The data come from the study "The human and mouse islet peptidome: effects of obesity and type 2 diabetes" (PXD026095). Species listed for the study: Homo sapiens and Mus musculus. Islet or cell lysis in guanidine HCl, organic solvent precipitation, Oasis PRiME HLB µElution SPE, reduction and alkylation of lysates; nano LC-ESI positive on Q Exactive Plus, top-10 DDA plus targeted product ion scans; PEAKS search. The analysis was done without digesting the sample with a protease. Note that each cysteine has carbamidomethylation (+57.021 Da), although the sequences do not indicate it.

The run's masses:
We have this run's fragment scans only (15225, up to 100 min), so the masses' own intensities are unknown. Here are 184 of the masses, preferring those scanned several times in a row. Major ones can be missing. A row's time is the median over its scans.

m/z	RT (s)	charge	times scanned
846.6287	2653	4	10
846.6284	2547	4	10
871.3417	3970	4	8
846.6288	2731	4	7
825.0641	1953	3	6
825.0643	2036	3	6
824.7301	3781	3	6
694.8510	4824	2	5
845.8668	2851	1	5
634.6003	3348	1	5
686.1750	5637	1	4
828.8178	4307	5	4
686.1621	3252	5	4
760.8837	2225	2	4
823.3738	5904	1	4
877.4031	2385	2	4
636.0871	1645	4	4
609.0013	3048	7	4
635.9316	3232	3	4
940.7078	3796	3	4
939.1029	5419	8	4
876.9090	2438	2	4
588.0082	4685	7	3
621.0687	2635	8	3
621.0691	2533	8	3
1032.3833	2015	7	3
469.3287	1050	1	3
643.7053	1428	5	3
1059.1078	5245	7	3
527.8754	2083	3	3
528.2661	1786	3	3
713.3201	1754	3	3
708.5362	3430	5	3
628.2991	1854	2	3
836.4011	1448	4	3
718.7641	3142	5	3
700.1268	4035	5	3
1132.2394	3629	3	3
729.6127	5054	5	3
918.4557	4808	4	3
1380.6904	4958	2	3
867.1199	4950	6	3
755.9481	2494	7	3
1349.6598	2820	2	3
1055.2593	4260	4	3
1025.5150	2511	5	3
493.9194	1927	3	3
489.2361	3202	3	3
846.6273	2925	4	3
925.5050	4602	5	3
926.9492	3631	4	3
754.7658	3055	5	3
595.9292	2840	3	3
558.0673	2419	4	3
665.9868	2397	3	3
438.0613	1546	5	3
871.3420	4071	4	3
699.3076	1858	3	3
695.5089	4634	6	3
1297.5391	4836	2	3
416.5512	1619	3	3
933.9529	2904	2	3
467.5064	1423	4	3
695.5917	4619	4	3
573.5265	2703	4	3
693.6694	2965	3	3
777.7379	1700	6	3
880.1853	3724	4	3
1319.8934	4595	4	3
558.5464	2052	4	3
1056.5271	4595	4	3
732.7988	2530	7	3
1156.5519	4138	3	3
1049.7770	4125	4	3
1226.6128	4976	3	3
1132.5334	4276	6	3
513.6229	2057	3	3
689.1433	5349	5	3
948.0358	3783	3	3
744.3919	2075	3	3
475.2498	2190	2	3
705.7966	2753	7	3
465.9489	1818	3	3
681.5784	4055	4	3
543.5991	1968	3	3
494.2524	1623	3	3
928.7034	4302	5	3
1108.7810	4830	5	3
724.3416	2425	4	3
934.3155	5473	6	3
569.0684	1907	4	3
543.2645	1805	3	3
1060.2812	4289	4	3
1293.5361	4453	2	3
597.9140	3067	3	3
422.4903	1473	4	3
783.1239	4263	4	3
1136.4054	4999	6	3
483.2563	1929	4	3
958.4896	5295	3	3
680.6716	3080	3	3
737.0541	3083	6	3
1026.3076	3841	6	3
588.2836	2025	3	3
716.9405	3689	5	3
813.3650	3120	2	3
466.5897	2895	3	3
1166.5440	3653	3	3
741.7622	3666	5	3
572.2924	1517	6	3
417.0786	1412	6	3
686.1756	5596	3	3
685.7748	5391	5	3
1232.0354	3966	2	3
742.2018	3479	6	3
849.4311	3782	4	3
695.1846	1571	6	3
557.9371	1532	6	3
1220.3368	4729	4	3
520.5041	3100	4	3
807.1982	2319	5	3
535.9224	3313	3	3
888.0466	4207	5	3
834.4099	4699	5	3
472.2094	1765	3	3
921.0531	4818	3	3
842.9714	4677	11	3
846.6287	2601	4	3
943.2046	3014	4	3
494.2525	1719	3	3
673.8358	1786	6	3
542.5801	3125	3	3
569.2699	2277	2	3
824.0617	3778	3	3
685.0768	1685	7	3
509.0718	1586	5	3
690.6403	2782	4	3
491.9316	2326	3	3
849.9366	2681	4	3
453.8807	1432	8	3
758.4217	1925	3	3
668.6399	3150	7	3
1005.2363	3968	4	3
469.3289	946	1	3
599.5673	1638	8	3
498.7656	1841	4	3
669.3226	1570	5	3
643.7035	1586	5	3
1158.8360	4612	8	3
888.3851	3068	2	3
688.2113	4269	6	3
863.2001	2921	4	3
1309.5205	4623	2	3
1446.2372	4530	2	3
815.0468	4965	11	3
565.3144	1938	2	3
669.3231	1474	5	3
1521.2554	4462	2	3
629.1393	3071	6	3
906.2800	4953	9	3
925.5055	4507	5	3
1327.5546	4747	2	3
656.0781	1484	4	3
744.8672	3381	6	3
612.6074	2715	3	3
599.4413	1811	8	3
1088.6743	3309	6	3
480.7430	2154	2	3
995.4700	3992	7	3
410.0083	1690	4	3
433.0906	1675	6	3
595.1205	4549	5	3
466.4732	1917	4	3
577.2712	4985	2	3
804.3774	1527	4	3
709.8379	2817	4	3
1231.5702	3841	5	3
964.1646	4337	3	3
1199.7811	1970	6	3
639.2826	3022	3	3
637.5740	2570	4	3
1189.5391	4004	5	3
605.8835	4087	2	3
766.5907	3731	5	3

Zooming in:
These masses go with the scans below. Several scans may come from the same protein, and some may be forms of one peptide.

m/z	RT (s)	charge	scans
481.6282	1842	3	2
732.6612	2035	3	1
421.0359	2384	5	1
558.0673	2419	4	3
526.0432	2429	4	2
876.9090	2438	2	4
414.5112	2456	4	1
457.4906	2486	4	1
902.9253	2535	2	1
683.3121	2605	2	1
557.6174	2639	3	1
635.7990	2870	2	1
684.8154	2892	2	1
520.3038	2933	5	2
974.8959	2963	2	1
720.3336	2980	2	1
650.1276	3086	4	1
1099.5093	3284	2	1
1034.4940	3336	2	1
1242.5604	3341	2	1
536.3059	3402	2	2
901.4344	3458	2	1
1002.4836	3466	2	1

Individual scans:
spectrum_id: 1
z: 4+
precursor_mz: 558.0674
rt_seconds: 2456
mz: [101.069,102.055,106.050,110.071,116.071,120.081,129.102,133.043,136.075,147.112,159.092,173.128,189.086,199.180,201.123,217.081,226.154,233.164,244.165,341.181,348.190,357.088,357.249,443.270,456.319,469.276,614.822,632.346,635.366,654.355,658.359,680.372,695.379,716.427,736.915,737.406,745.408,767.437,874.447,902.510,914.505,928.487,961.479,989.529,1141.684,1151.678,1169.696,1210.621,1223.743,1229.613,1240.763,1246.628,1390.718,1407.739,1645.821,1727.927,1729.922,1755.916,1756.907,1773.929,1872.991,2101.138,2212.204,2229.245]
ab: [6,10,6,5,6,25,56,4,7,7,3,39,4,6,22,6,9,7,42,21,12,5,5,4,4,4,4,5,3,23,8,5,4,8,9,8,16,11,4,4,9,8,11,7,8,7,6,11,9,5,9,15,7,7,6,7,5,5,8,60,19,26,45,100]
Putative peptide: KKIETRDGKLVSESSDVLPK (secure, 99%)
Source protein: Keratin, type II cytoskeletal 8 (KRT8, P05787, Homo sapiens) (or a close relative)
Fragment assignments:
ion	m/z
imm. E	102.055
b_2(2+)	129.102
y_1	147.112
y_2-H2O	226.154
y_2	244.165
y_3	357.249
y_4	456.319
y_18(3+)	658.359
y_7	745.408
y_8	874.447
b_17-NH3(2+)	928.487
y_9	961.479
b_10-H2O	1151.678
b_10	1169.696
b_16-H2O	1755.916
b_16-NH3	1756.907
b_16	1773.929
b_17	1872.991
y_19	2101.138
parent	2229.245

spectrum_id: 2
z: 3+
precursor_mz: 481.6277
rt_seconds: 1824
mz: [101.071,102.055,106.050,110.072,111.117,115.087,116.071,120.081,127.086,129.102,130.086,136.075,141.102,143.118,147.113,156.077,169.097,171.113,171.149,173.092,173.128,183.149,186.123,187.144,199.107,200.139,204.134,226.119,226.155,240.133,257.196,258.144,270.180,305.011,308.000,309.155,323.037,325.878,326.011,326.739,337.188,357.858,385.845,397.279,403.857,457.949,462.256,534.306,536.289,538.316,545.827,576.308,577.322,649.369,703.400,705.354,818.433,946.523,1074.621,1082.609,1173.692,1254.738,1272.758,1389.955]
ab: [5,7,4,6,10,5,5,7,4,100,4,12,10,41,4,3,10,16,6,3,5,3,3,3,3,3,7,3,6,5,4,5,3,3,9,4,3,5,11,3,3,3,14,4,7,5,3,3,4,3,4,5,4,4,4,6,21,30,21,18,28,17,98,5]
Putative peptide: AVVVKKIETRDGK (secure, 99%)
Source protein: Keratin, type II cytoskeletal 8 (KRT8, P05787, Homo sapiens) (or a close relative)
Fragment assignments:
ion	m/z
imm. E	102.055
y_1-H2O	129.102
y_1-NH3	130.086
a_2	143.118
y_1	147.113
b_2	171.113
y_2-H2O	186.123
y_2	204.134
internal KK	257.196
b_3	270.180
y_12(3+)	457.949
y_5	576.308
y_6	705.354
y_7	818.433
y_8	946.523
y_9	1074.621
y_10	1173.692
y_11-H2O	1254.738
y_11	1272.758

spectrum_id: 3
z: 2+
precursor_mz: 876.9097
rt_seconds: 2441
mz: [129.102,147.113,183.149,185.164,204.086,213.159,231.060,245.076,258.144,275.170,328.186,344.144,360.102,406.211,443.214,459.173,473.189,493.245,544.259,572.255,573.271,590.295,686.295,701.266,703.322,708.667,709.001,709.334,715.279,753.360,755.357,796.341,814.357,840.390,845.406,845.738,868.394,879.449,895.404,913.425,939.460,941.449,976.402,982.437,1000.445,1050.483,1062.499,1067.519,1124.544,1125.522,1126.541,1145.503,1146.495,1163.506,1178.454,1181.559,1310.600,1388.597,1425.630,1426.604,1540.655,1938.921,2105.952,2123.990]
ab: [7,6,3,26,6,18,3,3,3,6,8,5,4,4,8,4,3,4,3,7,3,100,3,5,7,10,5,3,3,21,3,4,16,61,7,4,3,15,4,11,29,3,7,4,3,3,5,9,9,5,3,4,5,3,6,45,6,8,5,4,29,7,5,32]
Putative peptide: VLDDEGGQVSYPSMQK (secure, 99%)
Source protein: Catenin delta-1 (CTNND1, O60716, Homo sapiens)
Fragment assignments:
ion	m/z
y_1-H2O	129.102
y_1	147.113
a_2	185.164
b_2	213.159
internal DD	231.060
internal DE	245.076
y_2-NH3	258.144
y_2	275.170
b_3	328.186
internal LDD	344.144
internal DDE	360.102
y_3	406.211
b_4	443.214
internal LDDE	473.189
y_4	493.245
a_5	544.259
b_5	572.255
y_5-NH3	573.271
y_5	590.295
b_7	686.295
y_6	753.360
b_8-H2O	796.341
b_8	814.357
y_7	840.390
parent-NH3(2+)	868.394
b_9	913.425
y_8	939.460
b_10-H2O	982.437
y_9-NH3	1050.483
y_9	1067.519
y_10	1124.544
b_11-H2O	1145.503
b_11-NH3	1146.495
y_11	1181.559
y_12	1310.600
y_13	1425.630
y_14	1540.655

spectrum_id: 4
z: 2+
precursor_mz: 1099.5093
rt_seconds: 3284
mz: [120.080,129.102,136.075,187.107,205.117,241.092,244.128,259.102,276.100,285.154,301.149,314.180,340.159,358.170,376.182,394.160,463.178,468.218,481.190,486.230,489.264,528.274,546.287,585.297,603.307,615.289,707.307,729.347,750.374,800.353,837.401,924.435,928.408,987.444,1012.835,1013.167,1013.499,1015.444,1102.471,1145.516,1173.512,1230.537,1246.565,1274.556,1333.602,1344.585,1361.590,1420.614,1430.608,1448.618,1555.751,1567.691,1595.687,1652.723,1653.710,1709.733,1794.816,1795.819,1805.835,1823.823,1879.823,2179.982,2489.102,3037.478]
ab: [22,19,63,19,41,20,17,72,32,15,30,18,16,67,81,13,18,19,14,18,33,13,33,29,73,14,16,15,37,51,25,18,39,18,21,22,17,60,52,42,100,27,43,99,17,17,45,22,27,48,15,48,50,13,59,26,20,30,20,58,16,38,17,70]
Putative peptide: (ac)-TSYSYRQSSATSSFGGLGGGSV (probable, 90%)
Source protein: Keratin, type I cytoskeletal 19 (KRT19, P08727, Homo sapiens) (or a close relative)
Fragment assignments:
ion	m/z
imm. F	120.080
imm. Y	136.075
y_2-H2O	187.107
y_2	205.117
y_3-H2O	244.128
internal GGGS	259.102
internal GGLG	285.154
y_4-H2O	301.149
y_5-H2O	358.170
y_5	376.182
b_3	394.160
b_4-H2O	463.178
b_4	481.190
y_6	489.264
y_7-H2O	528.274
y_7	546.287
y_8-H2O	585.297
y_8	603.307
y_9	750.374
b_6	800.353
y_10	837.401
y_11	924.435
b_7	928.408
a_8	987.444
b_8	1015.444
b_9	1102.471
a_10	1145.516
b_10	1173.512
a_11	1246.565
b_11	1274.556
a_12	1333.602
b_12	1361.590
b_13-H2O	1430.608
b_13	1448.618
a_14	1567.691
b_14	1595.687
b_15	1652.723
b_16	1709.733
b_18	1879.823

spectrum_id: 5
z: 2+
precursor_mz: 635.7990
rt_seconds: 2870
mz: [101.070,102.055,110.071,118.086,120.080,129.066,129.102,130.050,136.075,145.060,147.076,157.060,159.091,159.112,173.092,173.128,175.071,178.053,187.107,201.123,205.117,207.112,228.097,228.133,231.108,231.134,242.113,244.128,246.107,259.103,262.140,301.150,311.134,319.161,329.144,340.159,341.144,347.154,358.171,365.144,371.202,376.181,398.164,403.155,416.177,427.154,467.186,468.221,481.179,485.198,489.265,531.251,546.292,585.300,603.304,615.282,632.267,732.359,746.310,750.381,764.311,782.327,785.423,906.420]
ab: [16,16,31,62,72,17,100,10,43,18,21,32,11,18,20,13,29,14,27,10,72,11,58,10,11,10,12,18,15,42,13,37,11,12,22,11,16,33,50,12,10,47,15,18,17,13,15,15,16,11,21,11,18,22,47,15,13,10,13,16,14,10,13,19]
Relative to scan 4, the neutral mass is about 927.42 Da lighter. Recurring here: that scan's y_2, y_5, y_6, y_7, y_8 and y_9. Shifted by that mass: scan 4's b_16 to 782.327 (b_9 here).
Putative peptide: SSATSSFGGLGGGSV (secure, 99%)
Source protein: Keratin, type I cytoskeletal 19 (KRT19, P08727, Homo sapiens) (or a close relative)
Fragment assignments:
ion	m/z
y_1	118.086
imm. F	120.080
internal GS	145.060
a_2	147.076
b_2-H2O	157.060
internal AT	173.092
b_2	175.071
y_2-H2O	187.107
y_2	205.117
b_3-H2O	228.097
internal GGL	228.133
y_3-H2O	244.128
b_3	246.107
internal GGGS	259.103
y_3	262.140
y_4-H2O	301.150
y_4	319.161
b_4-H2O	329.144
b_4	347.154
y_5-H2O	358.171
y_5	376.181
b_5-H2O	416.177
y_6	489.265
y_7	546.292
y_8-H2O	585.300
y_8	603.304
y_9-H2O	732.359
y_9	750.381
b_9-H2O	764.311
b_9	782.327
y_11-H2O	906.420

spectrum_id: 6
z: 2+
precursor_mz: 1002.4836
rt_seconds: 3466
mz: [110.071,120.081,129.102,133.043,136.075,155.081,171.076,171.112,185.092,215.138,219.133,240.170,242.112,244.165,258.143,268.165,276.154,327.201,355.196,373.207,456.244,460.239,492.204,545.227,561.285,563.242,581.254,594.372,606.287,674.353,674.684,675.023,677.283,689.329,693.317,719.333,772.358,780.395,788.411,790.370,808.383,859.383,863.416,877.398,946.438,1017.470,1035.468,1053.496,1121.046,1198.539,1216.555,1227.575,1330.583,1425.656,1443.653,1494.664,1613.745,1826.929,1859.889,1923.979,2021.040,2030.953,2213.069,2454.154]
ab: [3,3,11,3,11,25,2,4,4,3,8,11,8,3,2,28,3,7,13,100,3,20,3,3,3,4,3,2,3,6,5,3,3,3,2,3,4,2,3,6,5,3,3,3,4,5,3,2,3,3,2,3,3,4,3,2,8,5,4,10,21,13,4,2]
Putative peptide: TTSGYAGGLSSAYGGLTSPGLS (probable, 90%)
Source protein: Keratin, type II cytoskeletal 8 (KRT8, P05787, Homo sapiens) (or a close relative)
Fragment assignments:
ion	m/z
imm. Y	136.075
internal PG	155.081
internal GL	171.112
b_2-H2O	185.092
internal LT	215.138
y_2	219.133
internal SPG	242.112
y_3-H2O	258.143
internal PGL	268.165
y_3	276.154
y_4-H2O	355.196
y_4	373.207
y_5	460.239
b_5-H2O	492.204
y_6	561.285
b_6-H2O	563.242
b_6	581.254
b_8-H2O	677.283
y_9	788.411
b_9-H2O	790.370
b_9	808.383
b_10-H2O	877.398
b_12-H2O	1035.468
b_13-H2O	1198.539
b_15	1330.583
b_16-H2O	1425.656
b_18-H2O	1613.745

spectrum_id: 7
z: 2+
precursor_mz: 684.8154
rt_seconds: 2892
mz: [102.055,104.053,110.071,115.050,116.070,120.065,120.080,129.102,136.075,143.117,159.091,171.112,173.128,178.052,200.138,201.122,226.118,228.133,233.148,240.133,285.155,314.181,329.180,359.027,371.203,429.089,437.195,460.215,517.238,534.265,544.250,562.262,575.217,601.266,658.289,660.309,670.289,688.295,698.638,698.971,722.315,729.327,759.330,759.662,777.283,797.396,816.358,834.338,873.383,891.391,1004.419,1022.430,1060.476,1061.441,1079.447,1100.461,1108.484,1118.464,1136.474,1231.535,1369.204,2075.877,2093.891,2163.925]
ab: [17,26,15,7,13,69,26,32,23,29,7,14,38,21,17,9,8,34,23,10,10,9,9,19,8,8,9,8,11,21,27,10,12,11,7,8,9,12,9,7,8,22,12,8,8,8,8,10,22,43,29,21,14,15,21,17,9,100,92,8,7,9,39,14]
Putative peptide: GGLGGGYGGASGMGGIT (secure, 99%)
Source protein: Keratin, type II cytoskeletal 8 (KRT8, P05787, Homo sapiens) (or a close relative)
Fragment assignments:
ion	m/z
y_1-H2O	102.055
imm. M	104.053
b_2	115.050
y_1	120.065
imm. Y	136.075
internal GL-CO	143.117
internal GL	171.112
a_3	200.138
b_3	228.133
y_2	233.148
b_4	285.155
y_4-H2O	329.180
y_5-H2O	460.215
y_6-H2O	517.238
a_7	534.265
b_7-H2O	544.250
b_7	562.262
b_8-H2O	601.266
b_9-H2O	658.289
b_10-H2O	729.327
b_11-H2O	816.358
b_12-H2O	873.383
b_12	891.391
b_13-H2O	1004.419
b_13	1022.430
b_14-H2O	1061.441
b_14	1079.447
a_15	1108.484
b_15-H2O	1118.464
b_15	1136.474

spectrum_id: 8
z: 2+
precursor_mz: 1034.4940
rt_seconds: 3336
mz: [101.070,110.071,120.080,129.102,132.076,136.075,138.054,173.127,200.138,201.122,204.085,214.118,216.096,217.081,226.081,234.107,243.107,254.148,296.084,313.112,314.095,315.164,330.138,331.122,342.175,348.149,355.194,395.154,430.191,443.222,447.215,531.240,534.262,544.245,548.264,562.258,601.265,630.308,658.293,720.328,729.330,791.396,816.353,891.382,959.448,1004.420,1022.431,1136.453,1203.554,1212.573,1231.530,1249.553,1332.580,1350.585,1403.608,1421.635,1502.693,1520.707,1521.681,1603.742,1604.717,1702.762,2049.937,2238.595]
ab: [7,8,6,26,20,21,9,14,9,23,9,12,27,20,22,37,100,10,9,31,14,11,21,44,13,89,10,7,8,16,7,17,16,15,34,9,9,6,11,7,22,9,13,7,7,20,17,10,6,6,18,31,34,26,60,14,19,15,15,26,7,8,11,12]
Relative to scan 7, this peptide measures about 699.36 Da heavier. The peaks in common include that scan's b_7, b_12 and b_13.
Putative peptide: GGLGGGYGGASGMGGITAVTVNQS (probable, 90%)
Source protein: Keratin, type II cytoskeletal 8 (KRT8, P05787, Homo sapiens) (or a close relative)
Fragment assignments:
ion	m/z
imm. Q	101.070
imm. Y	136.075
internal VT-CO	173.127
a_3	200.138
internal VT	201.122
internal VN	214.118
y_2-H2O	216.096
y_2-NH3	217.081
y_2	234.107
internal NQ	243.107
internal TVN	315.164
y_3-H2O	330.138
y_3-NH3	331.122
b_5	342.175
y_3	348.149
y_4-NH3	430.191
internal TVNQ	443.222
y_4	447.215
y_5-NH3	531.240
a_7	534.262
b_7-H2O	544.245
y_5	548.264
b_7	562.258
b_8-H2O	601.265
y_6-NH3	630.308
b_9-H2O	658.293
b_10-H2O	729.330
b_11-H2O	816.353
b_12	891.382
b_13-H2O	1004.420
b_13	1022.431
b_16	1249.553
b_17-H2O	1332.580
b_18	1421.635
b_19-H2O	1502.693
b_19	1520.707
b_20-H2O	1603.742

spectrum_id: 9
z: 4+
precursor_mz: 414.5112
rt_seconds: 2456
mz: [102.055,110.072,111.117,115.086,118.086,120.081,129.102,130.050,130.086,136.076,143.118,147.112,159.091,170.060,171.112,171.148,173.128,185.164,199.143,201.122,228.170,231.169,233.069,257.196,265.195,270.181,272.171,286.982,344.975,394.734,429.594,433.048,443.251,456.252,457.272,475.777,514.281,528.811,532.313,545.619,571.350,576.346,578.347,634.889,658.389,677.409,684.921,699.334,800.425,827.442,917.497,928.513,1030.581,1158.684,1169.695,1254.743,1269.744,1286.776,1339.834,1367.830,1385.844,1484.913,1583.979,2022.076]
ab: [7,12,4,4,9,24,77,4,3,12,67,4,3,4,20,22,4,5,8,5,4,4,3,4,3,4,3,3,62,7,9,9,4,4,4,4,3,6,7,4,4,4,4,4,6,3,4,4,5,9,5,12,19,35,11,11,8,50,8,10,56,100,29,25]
Against scan 2, the neutral mass is about 212.15 Da heavier. Recurring here: that scan's b_2 and b_3. Moved by the same mass: scan 2's y_6 to 917.497 (y_8 here), y_7 to 1030.581 (y_9 here), y_8 to 1158.684 (y_10 here), y_9 to 1286.776 (y_11 here), y_10 to 1385.844 (y_12 here).
Putative peptide: AVVVKKIETRDGKLV (secure, 98%)
Source protein: Keratin, type II cytoskeletal 8 (KRT8, P05787, Homo sapiens) (or a close relative)
Fragment assignments:
ion	m/z
imm. E	102.055
y_1	118.086
a_2	143.118
b_2	171.112
internal VV-CO	171.148
internal VV	199.143
internal VK	228.170
y_2	231.169
internal KK	257.196
b_3	270.181
y_7(2+)	394.734
y_11(3+)	429.594
y_5-NH3	514.281
y_11-H2O(2+)	634.889
y_8	917.497
y_9	1030.581
y_10	1158.684
y_11-NH3	1269.744
y_11	1286.776
y_12-H2O	1367.830
y_12	1385.844
y_13	1484.913
y_14	1583.979

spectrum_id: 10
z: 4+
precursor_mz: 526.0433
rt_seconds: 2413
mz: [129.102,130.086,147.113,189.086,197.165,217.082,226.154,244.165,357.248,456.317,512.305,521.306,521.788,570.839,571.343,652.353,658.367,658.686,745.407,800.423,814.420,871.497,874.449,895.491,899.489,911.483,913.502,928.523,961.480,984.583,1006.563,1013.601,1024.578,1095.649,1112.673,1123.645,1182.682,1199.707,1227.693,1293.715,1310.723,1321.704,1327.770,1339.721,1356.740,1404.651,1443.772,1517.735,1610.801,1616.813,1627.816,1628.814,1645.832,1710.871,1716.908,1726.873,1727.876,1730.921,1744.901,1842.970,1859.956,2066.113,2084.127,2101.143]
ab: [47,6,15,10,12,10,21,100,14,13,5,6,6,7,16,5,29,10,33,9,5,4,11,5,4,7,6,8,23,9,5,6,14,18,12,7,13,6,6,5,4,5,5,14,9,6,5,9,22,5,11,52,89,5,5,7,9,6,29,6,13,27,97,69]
Compared with scan 1, the neutral mass is about 128.10 Da lighter. The peaks in common include that scan's y_1, y_2, y_3, y_4, y_7, y_8 and y_9. Moved by the same mass: scan 1's b_16 to 1645.832 (b_15 here), b_17 to 1744.901 (b_16 here).
Putative peptide: KIETRDGKLVSESSDVLPK (secure, 99%)
Source protein: Keratin, type II cytoskeletal 8 (KRT8, P05787, Homo sapiens) (or a close relative)
Fragment assignments:
ion	m/z
y_1-H2O	129.102
y_1-NH3	130.086
y_1	147.113
internal SE-CO	189.086
internal SE	217.082
y_2-H2O	226.154
y_2	244.165
y_3	357.248
y_4	456.317
b_9(2+)	521.306
parent-NH3(4+)	521.788
b_10(2+)	570.839
y_5	571.343
b_18(3+)	652.353
y_7	745.407
b_7	800.423
b_15-H2O(2+)	814.420
y_8	874.449
b_8-NH3	911.483
b_8	928.523
y_9	961.480
b_9-NH3	1024.578
b_10-NH3	1123.645
a_11	1199.707
b_11	1227.693
b_12-NH3	1339.721
b_12	1356.740
b_13	1443.772
b_15-H2O	1627.816
b_15-NH3	1628.814
b_15	1645.832
a_16	1716.908
b_16-NH3	1727.876
y_16	1730.921
b_16	1744.901
y_17	1859.956
parent	2101.143

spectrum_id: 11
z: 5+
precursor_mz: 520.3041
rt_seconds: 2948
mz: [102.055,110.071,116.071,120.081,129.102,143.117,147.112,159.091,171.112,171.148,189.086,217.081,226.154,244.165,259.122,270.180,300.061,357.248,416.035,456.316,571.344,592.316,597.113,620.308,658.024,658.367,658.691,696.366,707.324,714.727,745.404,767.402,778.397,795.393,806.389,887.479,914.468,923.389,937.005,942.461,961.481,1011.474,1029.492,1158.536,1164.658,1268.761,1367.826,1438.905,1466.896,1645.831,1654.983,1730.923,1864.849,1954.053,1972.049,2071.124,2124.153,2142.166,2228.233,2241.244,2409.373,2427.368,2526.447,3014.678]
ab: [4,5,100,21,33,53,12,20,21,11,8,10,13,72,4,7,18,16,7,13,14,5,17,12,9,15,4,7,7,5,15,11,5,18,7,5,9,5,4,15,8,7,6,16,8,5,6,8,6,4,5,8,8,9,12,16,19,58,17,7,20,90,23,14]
Against scan 1, this peptide measures about 368.24 Da heavier. The peaks in common include scan 1's y_1, y_2, y_3, y_4, y_7 and y_9. Shifted by that mass: scan 1's b_16 to 2142.166 (b_20 here), b_17 to 2241.244 (b_21 here).
Putative peptide: AVVVKKIETRDGKLVSESSDVLPK (secure, 99%)
Source protein: Keratin, type II cytoskeletal 8 (KRT8, P05787, Homo sapiens) (or a close relative)
Fragment assignments:
ion	m/z
imm. E	102.055
y_1-H2O	129.102
a_2	143.117
y_1	147.112
b_2	171.112
internal SE-CO	189.086
internal SE	217.081
y_2-H2O	226.154
y_2	244.165
b_3	270.180
y_3	357.248
y_4	456.316
y_5	571.344
b_20(3+)	714.727
y_7	745.404
y_9	961.481
y_21(2+)	1164.658
y_16	1730.923
b_20-H2O	2124.153
b_20	2142.166
b_21	2241.244
y_22-H2O	2409.373
y_22	2427.368
y_23	2526.447

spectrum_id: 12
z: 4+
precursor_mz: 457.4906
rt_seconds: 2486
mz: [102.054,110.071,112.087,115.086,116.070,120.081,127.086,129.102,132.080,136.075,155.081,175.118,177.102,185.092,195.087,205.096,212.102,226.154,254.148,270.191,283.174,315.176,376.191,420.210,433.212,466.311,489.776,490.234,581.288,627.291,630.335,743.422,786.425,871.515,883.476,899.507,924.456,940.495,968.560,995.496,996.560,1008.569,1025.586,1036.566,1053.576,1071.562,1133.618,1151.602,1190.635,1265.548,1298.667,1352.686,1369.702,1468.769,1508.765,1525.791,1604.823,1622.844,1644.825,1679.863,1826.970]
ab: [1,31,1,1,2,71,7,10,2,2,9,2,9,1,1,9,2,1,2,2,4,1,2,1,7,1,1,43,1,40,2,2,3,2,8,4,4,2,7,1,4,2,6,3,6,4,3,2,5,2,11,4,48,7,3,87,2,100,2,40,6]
Putative peptide: FGPGVAFRAPSIHGGSGGR (secure, 99%)
Source protein: Keratin, type I cytoskeletal 19 (KRT19, P08727, Homo sapiens) (or a close relative)
Fragment assignments:
ion	m/z
imm. H	110.071
imm. R-NH3	112.087
imm. F	120.081
internal GP-CO	127.086
internal GP	155.081
y_1	175.118
a_2	177.102
internal PS	185.092
internal HG	195.087
b_2	205.096
internal GPG	212.102
internal PGV	254.148
y_4	376.191
y_5	433.212
y_6	490.234
y_7	627.291
y_10	924.456
y_11	995.496
y_12	1151.602
y_13	1298.667
y_14-NH3	1352.686
y_14	1369.702
y_15	1468.769
y_16-NH3	1508.765
y_16	1525.791
y_17-H2O	1604.823
y_17	1622.844
y_18	1679.863

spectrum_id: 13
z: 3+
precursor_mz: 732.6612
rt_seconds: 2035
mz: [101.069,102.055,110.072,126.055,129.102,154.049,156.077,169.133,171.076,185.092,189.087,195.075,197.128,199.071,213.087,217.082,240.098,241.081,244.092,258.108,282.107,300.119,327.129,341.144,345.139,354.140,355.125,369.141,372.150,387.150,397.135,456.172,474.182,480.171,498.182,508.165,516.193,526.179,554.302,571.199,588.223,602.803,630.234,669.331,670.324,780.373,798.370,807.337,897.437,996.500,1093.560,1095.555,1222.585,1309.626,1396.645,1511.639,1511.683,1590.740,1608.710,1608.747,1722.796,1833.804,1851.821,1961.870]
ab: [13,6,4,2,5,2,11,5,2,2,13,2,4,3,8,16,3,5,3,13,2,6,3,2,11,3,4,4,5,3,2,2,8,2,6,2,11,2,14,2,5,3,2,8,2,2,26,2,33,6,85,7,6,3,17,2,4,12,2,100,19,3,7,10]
Putative peptide: SEQENPDSSEPVVEDERLH (secure, 99%)
Source protein: Aspartyl/asparaginyl beta-hydroxylase (ASPH, Q12797, Homo sapiens)
Fragment assignments:
ion	m/z
imm. E	102.055
imm. H	110.072
y_1	156.077
internal PV-CO	169.133
internal PD-CO	185.092
a_2	189.087
internal PV	197.128
b_2-H2O	199.071
internal PD	213.087
b_2	217.082
internal EQ-H2O	240.098
internal EN	244.092
internal EQ	258.108
internal PDS-H2O	282.107
internal PDS	300.119
b_3-H2O	327.129
internal ENP	341.144
b_3	345.139
internal QEN-H2O	354.140
internal EQE-H2O	369.141
internal QEN	372.150
internal EQE	387.150
b_4-H2O	456.172
b_4	474.182
internal PDSSE	516.193
y_4	554.302
b_5-NH3	571.199
b_5	588.223
y_10-H2O(2+)	602.803
y_5	669.331
y_6-H2O	780.373
y_6	798.370
y_7	897.437
y_8	996.500
y_9	1093.560
y_10	1222.585
y_11	1309.626
y_12	1396.645
y_13	1511.683
y_14-H2O	1590.740
y_14	1608.747
y_15	1722.796
y_16-H2O	1833.804
y_16	1851.821
y_17-H2O	1961.870

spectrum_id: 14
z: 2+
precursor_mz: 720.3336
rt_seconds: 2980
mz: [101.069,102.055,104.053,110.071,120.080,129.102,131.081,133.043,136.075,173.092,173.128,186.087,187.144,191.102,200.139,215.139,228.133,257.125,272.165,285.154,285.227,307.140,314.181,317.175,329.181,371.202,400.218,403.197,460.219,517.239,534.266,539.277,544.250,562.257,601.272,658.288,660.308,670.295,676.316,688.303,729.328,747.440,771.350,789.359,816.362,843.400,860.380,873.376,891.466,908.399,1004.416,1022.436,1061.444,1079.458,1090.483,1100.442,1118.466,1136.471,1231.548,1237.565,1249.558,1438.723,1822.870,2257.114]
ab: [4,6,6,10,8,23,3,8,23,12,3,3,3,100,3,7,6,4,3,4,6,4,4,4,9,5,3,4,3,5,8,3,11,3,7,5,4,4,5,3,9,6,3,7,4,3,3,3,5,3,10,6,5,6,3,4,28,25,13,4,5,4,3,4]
Compared with scan 7, this peptide measures about 71.04 Da heavier. Recurring here: that scan's b_3, b_4, b_7, b_13, b_14 and b_15. Shifted by that mass: that scan's y_1 to 191.102 (y_2 here).
Putative peptide: GGLGGGYGGASGMGGITA (probable, 90%)
Source protein: Keratin, type II cytoskeletal 8 (KRT8, P05787, Homo sapiens) (or a close relative)
Fragment assignments:
ion	m/z
imm. M	104.053
imm. Y	136.075
y_2-H2O	173.092
internal GGA	186.087
internal IT-CO	187.144
y_2	191.102
a_3	200.139
internal IT	215.139
b_3	228.133
b_4	285.154
internal GGIT	329.181
y_5-H2O	400.218
a_7	534.266
b_7-H2O	544.250
b_7	562.257
b_8-H2O	601.272
b_9-H2O	658.288
b_10-H2O	729.328
b_11-H2O	816.362
y_11-H2O	860.380
b_12-H2O	873.376
b_13-H2O	1004.416
b_13	1022.436
b_14-H2O	1061.444
b_14	1079.458
b_15-H2O	1118.466
b_15	1136.471
b_16-H2O	1231.548
b_16	1249.558

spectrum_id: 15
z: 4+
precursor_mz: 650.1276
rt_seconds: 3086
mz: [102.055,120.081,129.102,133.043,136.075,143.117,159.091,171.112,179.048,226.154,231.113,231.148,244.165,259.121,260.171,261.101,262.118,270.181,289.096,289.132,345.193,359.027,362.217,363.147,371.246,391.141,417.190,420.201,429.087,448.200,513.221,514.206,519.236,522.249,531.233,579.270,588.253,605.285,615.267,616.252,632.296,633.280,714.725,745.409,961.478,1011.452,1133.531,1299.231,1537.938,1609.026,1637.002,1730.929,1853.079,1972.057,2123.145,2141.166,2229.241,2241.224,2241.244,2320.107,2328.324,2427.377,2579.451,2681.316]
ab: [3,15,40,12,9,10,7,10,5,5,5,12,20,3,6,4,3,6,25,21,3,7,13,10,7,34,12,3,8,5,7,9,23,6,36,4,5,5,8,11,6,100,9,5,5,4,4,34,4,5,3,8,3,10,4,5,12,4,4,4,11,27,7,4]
The same neutral mass as scan 11, at another charge, but 2 min later. Recurring here: scan 11's b_3, b_20(3+), b_21, y_2, y_7, y_9, y_16 and y_22.
Putative peptide: AVVVKKIETRDGKLVSESSDVLPK (probable, 90%)
Source protein: Keratin, type II cytoskeletal 8 (KRT8, P05787, Homo sapiens) (or a close relative)
Fragment assignments:
ion	m/z
imm. E	102.055
y_1-H2O	129.102
a_2	143.117
b_2	171.112
y_2-H2O	226.154
y_2	244.165
b_3	270.181
b_20(3+)	714.725
y_7	745.409
y_9	961.478
b_14	1537.938
b_15	1637.002
y_16	1730.929
b_17	1853.079
y_20	2229.241
b_21	2241.244
y_21	2328.324
y_22	2427.377

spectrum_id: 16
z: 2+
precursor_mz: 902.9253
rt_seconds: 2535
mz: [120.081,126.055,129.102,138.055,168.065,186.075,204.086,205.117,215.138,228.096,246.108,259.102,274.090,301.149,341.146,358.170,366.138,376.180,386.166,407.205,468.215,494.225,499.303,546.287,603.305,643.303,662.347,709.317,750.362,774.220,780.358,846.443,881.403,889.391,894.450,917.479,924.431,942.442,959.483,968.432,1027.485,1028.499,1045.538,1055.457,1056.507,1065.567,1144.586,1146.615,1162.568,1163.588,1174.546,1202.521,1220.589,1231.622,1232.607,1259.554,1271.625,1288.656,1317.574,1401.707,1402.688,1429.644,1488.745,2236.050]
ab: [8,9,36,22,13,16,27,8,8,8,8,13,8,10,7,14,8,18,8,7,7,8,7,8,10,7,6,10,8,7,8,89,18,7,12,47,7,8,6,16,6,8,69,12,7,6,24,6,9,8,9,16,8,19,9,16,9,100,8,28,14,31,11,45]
Against scan 5, the neutral mass is about 534.25 Da heavier. Recurring here: that scan's y_2, y_5, y_7 and y_8. Moved by the same mass: that scan's b_2 to 709.317 (b_6 here), b_3 to 780.358 (b_7 here), b_4 to 881.403 (b_8 here).
Putative peptide: SYRQSSATSSFGGLGGGSV (secure, 99%)
Source protein: Keratin, type I cytoskeletal 19 (KRT19, P08727, Homo sapiens) (or a close relative)
Fragment assignments:
ion	m/z
imm. F	120.081
y_2	205.117
internal SSA-H2O	228.096
internal SSA	246.108
internal GGGS	259.102
y_4-H2O	301.149
y_5-H2O	358.170
y_5	376.180
b_3	407.205
y_7	546.287
y_8	603.305
b_6	709.317
y_9	750.362
b_7	780.358
b_8	881.403
y_11	924.431
b_9	968.432
b_10	1055.457
b_11	1202.521
b_12	1259.554
b_14	1429.644

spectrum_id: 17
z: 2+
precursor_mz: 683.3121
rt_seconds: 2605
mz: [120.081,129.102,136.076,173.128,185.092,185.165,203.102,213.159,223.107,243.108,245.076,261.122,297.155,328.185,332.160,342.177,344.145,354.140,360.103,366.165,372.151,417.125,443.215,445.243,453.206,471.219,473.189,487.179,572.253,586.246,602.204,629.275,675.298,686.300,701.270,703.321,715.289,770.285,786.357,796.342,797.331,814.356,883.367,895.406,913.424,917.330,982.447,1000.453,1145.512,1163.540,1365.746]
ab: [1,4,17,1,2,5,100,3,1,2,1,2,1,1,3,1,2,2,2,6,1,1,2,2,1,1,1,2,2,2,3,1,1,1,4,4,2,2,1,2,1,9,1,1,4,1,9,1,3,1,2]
Compared with scan 3, the neutral mass is about 387.20 Da lighter. The peaks in common include that scan's b_2, b_3, b_4, b_5, b_7, b_8 and b_9. Shifted by that mass: that scan's y_5 to 203.102 (y_2 here), y_6 to 366.165 (y_3 here), y_7 to 453.206 (y_4 here).
Putative peptide: VLDDEGGQVSYPS (secure, 99%)
Source protein: Catenin delta-1 (CTNND1, O60716, Homo sapiens)
Fragment assignments:
ion	m/z
imm. Y	136.076
y_2-H2O	185.092
a_2	185.165
y_2	203.102
b_2	213.159
internal GGQ	243.108
internal DE	245.076
internal YP	261.122
b_3	328.185
internal GGQV	342.177
internal LDD	344.145
internal DDE	360.103
y_3	366.165
internal EGGQ	372.151
internal DDEG	417.125
b_4	443.215
y_4	453.206
internal LDDE	473.189
b_5	572.253
b_6	629.275
b_7	686.300
a_8	786.357
b_8-H2O	796.342
b_8-NH3	797.331
b_8	814.356
b_9-H2O	895.406
b_9	913.424
b_10-H2O	982.447
b_10	1000.453
b_11-H2O	1145.512

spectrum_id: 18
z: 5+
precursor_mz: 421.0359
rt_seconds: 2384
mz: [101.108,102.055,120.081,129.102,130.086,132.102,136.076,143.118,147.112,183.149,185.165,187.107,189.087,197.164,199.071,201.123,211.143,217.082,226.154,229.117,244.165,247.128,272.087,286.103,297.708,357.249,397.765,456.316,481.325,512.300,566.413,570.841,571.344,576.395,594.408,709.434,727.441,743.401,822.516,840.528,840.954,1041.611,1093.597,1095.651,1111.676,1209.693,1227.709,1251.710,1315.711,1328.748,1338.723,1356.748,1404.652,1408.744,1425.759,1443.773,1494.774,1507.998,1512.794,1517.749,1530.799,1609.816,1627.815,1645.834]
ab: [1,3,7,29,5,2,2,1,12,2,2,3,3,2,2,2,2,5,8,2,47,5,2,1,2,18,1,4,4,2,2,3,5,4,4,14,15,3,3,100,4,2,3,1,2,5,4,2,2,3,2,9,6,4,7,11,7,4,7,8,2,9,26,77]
The same neutral mass as scan 10, in a different charge state and at about the same time. The peaks in common include that scan's b_12, b_13, b_15, y_1, y_2, y_3, y_4 and y_5.
Putative peptide: KIETRDGKLVSESSDVLPK (secure, 99%)
Source protein: Keratin, type II cytoskeletal 8 (KRT8, P05787, Homo sapiens) (or a close relative)
Fragment assignments:
ion	m/z
a_1	101.108
imm. E	102.055
y_1-H2O	129.102
y_1-NH3	130.086
y_1	147.112
internal LP-CO	183.149
internal VS	187.107
internal SE-CO	189.087
internal SE-H2O	199.071
internal LP	211.143
internal SE	217.082
y_2-H2O	226.154
y_2	244.165
y_3	357.249
y_4	456.316
b_9-H2O(2+)	512.300
b_10(2+)	570.841
y_5	571.344
b_6	743.401
b_9	1041.611
b_11-H2O	1209.693
b_11	1227.709
a_12	1328.748
b_12-H2O	1338.723
b_12	1356.748
b_13-H2O	1425.759
b_13	1443.773
b_14-H2O	1512.794
b_14	1530.799
b_15-H2O	1627.815
b_15	1645.834

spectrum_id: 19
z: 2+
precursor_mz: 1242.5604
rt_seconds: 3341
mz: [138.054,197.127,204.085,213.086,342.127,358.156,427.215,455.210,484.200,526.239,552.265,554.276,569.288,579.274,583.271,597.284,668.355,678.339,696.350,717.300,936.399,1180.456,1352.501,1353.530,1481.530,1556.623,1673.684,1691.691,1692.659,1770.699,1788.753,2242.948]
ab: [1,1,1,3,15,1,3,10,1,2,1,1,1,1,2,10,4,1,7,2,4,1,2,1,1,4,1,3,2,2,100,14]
Putative peptide: AAVPDEIPPLEGDEDASRMEEVD (probable, 90%)
Source protein: Heat shock protein HSP 90-beta (HSP90AB1, P08238, Homo sapiens)
Fragment assignments:
ion	m/z
internal VP	197.127
internal PD	213.086
internal PDE	342.127
internal DEI	358.156
internal PDEI	455.210
internal PDEIP	552.265
b_6	583.271
a_7	668.355
b_7-H2O	678.339
b_7	696.350
y_8	936.399
y_10	1180.456
y_12	1352.501
y_13	1481.530
y_15-H2O	1673.684
y_15	1691.691
y_16-H2O	1770.699
y_16	1788.753
y_20	2242.948

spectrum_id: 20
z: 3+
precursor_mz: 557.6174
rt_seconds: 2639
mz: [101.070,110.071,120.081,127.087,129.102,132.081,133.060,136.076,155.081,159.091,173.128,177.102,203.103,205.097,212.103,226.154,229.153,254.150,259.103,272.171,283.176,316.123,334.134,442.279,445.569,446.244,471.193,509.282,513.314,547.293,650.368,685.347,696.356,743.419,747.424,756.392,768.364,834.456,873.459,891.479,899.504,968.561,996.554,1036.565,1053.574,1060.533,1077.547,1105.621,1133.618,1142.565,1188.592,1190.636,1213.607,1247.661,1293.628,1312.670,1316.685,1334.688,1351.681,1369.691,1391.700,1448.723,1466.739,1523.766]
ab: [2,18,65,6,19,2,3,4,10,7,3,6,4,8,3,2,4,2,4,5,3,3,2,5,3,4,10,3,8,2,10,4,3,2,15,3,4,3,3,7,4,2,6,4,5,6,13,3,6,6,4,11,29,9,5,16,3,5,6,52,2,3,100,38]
Compared with scan 12, the neutral mass is about 156.10 Da lighter. The peaks in common include scan 12's b_2. Shifted by that mass: scan 12's y_6 to 334.134 (y_5 here), y_7 to 471.193 (y_6 here), y_10 to 768.364 (y_9 here), y_13 to 1142.565 (y_12 here), y_14 to 1213.607 (y_13 here).
Putative peptide: FGPGVAFRAPSIHGGSGG (secure, 98%)
Source protein: Keratin, type I cytoskeletal 19 (KRT19, P08727, Homo sapiens) (or a close relative)
Fragment assignments:
ion	m/z
imm. H	110.071
imm. F	120.081
internal GP-CO	127.087
y_2	133.060
internal GP	155.081
a_2	177.102
b_2	205.097
internal GPG	212.103
internal PGV	254.150
y_4-H2O	259.103
y_5-H2O	316.123
y_5	334.134
y_6	471.193
y_15(2+)	685.347
y_9	768.364
y_12	1142.565
y_13	1213.607
y_14	1312.670
y_15-H2O	1351.681
y_15	1369.691
y_16-H2O	1448.723
y_16	1466.739
y_17	1523.766

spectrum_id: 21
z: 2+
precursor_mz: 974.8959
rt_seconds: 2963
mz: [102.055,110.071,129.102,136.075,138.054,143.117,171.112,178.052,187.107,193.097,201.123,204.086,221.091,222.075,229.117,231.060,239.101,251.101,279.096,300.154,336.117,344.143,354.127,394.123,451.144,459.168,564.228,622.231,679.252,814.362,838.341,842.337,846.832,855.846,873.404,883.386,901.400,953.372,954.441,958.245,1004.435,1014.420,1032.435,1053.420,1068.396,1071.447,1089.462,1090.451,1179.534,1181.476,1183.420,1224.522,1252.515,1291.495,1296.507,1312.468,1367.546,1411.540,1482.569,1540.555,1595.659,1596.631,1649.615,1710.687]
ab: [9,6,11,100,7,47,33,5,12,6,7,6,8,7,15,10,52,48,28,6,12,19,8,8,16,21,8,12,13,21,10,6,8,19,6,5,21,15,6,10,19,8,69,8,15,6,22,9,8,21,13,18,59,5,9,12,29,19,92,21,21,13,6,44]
Putative peptide: GLEDDQRSMGYDDLDYG (secure, 99%)
Source protein: Catenin delta-1 (CTNND1, O60716, Homo sapiens)
Fragment assignments:
ion	m/z
imm. E	102.055
imm. Y	136.075
a_2	143.117
b_2	171.112
internal DL-CO	201.123
y_2-H2O	221.091
internal DL	229.117
internal DD	231.060
y_2	239.101
internal YD-CO	251.101
internal YD	279.096
b_3	300.154
y_3-H2O	336.117
internal DDL	344.143
y_3	354.127
internal YDD	394.123
internal GYDD	451.144
internal DDLD	459.168
y_5-H2O	564.228
y_6-H2O	679.252
b_7	814.362
b_15-H2O(2+)	846.832
b_15(2+)	855.846
a_8	873.404
b_8-H2O	883.386
b_8	901.400
a_9	1004.435
b_9-H2O	1014.420
b_9	1032.435
b_10-H2O	1071.447
b_10	1089.462
a_11	1224.522
b_11	1252.515
b_12	1367.546
b_13	1482.569
b_14	1595.659
y_14	1649.615
b_15	1710.687

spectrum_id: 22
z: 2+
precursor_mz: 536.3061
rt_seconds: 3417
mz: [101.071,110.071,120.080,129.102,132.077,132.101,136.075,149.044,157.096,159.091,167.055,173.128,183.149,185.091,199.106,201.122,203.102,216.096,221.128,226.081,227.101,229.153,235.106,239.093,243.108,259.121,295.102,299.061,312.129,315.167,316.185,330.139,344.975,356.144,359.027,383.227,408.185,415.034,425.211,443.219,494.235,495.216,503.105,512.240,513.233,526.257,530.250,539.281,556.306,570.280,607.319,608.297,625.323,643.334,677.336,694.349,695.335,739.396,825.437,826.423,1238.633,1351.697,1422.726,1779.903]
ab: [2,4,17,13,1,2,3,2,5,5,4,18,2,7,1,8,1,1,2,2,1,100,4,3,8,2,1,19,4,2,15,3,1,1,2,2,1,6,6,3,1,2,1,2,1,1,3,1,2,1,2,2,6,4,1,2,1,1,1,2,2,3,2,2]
Putative peptide: TVNQSLLSPL (secure, 99%)
Source protein: Keratin, type II cytoskeletal 8 (KRT8, P05787, Homo sapiens) (or a close relative)
Fragment assignments:
ion	m/z
imm. Q	101.071
y_1	132.101
internal SP-CO	157.096
a_2	173.128
internal SP	185.091
b_2	201.122
internal QS	216.096
y_2	229.153
internal NQ	243.108
internal NQS-H2O	312.129
b_3	315.167
y_3	316.185
internal NQS	330.139
b_4-H2O	425.211
b_4	443.219
b_5-H2O	512.240
b_5-NH3	513.233
b_5	530.250
b_6-H2O	625.323
b_6	643.334
b_7-NH3	739.396
b_8-H2O	825.437
b_8-NH3	826.423

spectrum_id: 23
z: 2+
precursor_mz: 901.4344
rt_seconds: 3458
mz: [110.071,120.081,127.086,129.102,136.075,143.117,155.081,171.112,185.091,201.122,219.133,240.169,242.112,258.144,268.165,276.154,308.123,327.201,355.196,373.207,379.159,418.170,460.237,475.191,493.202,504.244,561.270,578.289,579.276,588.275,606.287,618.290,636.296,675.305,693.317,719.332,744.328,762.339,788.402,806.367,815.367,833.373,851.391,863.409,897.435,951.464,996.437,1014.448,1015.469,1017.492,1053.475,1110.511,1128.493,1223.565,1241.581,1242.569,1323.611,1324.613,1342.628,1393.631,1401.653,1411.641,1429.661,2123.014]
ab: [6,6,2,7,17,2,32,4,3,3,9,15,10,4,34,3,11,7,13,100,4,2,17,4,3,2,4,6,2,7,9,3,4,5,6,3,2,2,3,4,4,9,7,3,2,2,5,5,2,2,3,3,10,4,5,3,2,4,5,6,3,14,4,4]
Compared with scan 6, the neutral mass is about 202.10 Da lighter. Recurring here: scan 6's y_2, y_3, y_4, y_5 and y_9. Shifted by that mass: scan 6's b_6 to 379.159 (b_4 here), b_9 to 606.287 (b_7 here), b_15 to 1128.493 (b_13 here).
Putative peptide: SGYAGGLSSAYGGLTSPGLS (secure, 99%)
Source protein: Keratin, type II cytoskeletal 8 (KRT8, P05787, Homo sapiens) (or a close relative)
Fragment assignments:
ion	m/z
internal PG-CO	127.086
imm. Y	136.075
internal GL-CO	143.117
internal PG	155.081
internal GL	171.112
internal SP	185.091
y_2-H2O	201.122
y_2	219.133
internal SPG	242.112
y_3-H2O	258.144
internal PGL	268.165
y_3	276.154
b_3	308.123
y_4-H2O	355.196
y_4	373.207
b_4	379.159
b_5-H2O	418.170
y_5	460.237
b_6-H2O	475.191
b_6	493.202
a_7	578.289
b_7-H2O	588.275
b_7	606.287
b_8-H2O	675.305
b_8	693.317
b_9-H2O	762.339
y_9	788.402
b_10-H2O	833.373
b_10	851.391
y_10	951.464
b_11-H2O	996.437
b_11	1014.448
b_13	1128.493
b_14-H2O	1223.565
b_14	1241.581
b_15-H2O	1324.613
b_15	1342.628
a_16	1401.653
b_16-H2O	1411.641
b_16	1429.661

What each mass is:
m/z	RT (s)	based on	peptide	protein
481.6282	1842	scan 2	AVVVKKIETRDGK	KRT8 (or a close relative)
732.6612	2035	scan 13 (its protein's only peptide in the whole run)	SEQENPDSSEPVVEDERLH	ASPH (rests on one peptide)
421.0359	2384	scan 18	KIETRDGKLVSESSDVLPK	KRT8 (or a close relative)
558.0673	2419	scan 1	KKIETRDGKLVSESSDVLPK	KRT8 (or a close relative)
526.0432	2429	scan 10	KIETRDGKLVSESSDVLPK	KRT8 (or a close relative)
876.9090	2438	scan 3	VLDDEGGQVSYPSMQK	CTNND1
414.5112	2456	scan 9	AVVVKKIETRDGKLV	KRT8 (or a close relative)
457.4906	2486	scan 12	FGPGVAFRAPSIHGGSGGR	KRT19 (or a close relative)
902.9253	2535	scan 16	SYRQSSATSSFGGLGGGSV	KRT19 (or a close relative)
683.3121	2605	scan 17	VLDDEGGQVSYPS	CTNND1
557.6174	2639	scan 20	FGPGVAFRAPSIHGGSGG	KRT19 (or a close relative)
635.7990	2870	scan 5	SSATSSFGGLGGGSV	KRT19 (or a close relative)
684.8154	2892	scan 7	GGLGGGYGGASGMGGIT	KRT8 (or a close relative)
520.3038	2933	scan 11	AVVVKKIETRDGKLVSESSDVLPK	KRT8 (or a close relative)
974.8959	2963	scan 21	GLEDDQRSMGYDDLDYG	CTNND1
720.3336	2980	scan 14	GGLGGGYGGASGMGGITA	KRT8 (or a close relative)
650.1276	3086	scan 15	AVVVKKIETRDGKLVSESSDVLPK	KRT8 (or a close relative)
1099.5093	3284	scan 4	(ac)-TSYSYRQSSATSSFGGLGGGSV	KRT19 (or a close relative)
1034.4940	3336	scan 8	GGLGGGYGGASGMGGITAVTVNQS	KRT8 (or a close relative)
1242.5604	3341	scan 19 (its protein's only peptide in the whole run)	AAVPDEIPPLEGDEDASRMEEVD	HSP90AB1 (rests on one peptide)
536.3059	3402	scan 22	TVNQSLLSPL	KRT8 (or a close relative)
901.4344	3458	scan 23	SGYAGGLSSAYGGLTSPGLS	KRT8 (or a close relative)
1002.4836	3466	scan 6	TTSGYAGGLSSAYGGLTSPGLS	KRT8 (or a close relative)

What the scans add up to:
- Scans 1, 2, 6, 7, 8, 9, 10, 11, 14, 15, 18, 22 and 23: 11 peptides of Keratin, type II cytoskeletal 8 (KRT8, P05787, Homo sapiens). These scans cover residues 48-76, 415-436 and 460-483 of its 483 residues.
- Scans 3, 17 and 21: 3 peptides of Catenin delta-1 (CTNND1, O60716, Homo sapiens). These scans cover residues 281-297 and 952-967 of its 968 residues.
- Scans 4, 5, 12, 16 and 20: 5 peptides of Keratin, type I cytoskeletal 19 (KRT19, P08727, Homo sapiens). These scans cover residues 2-23 and 25-43 of its 400 residues.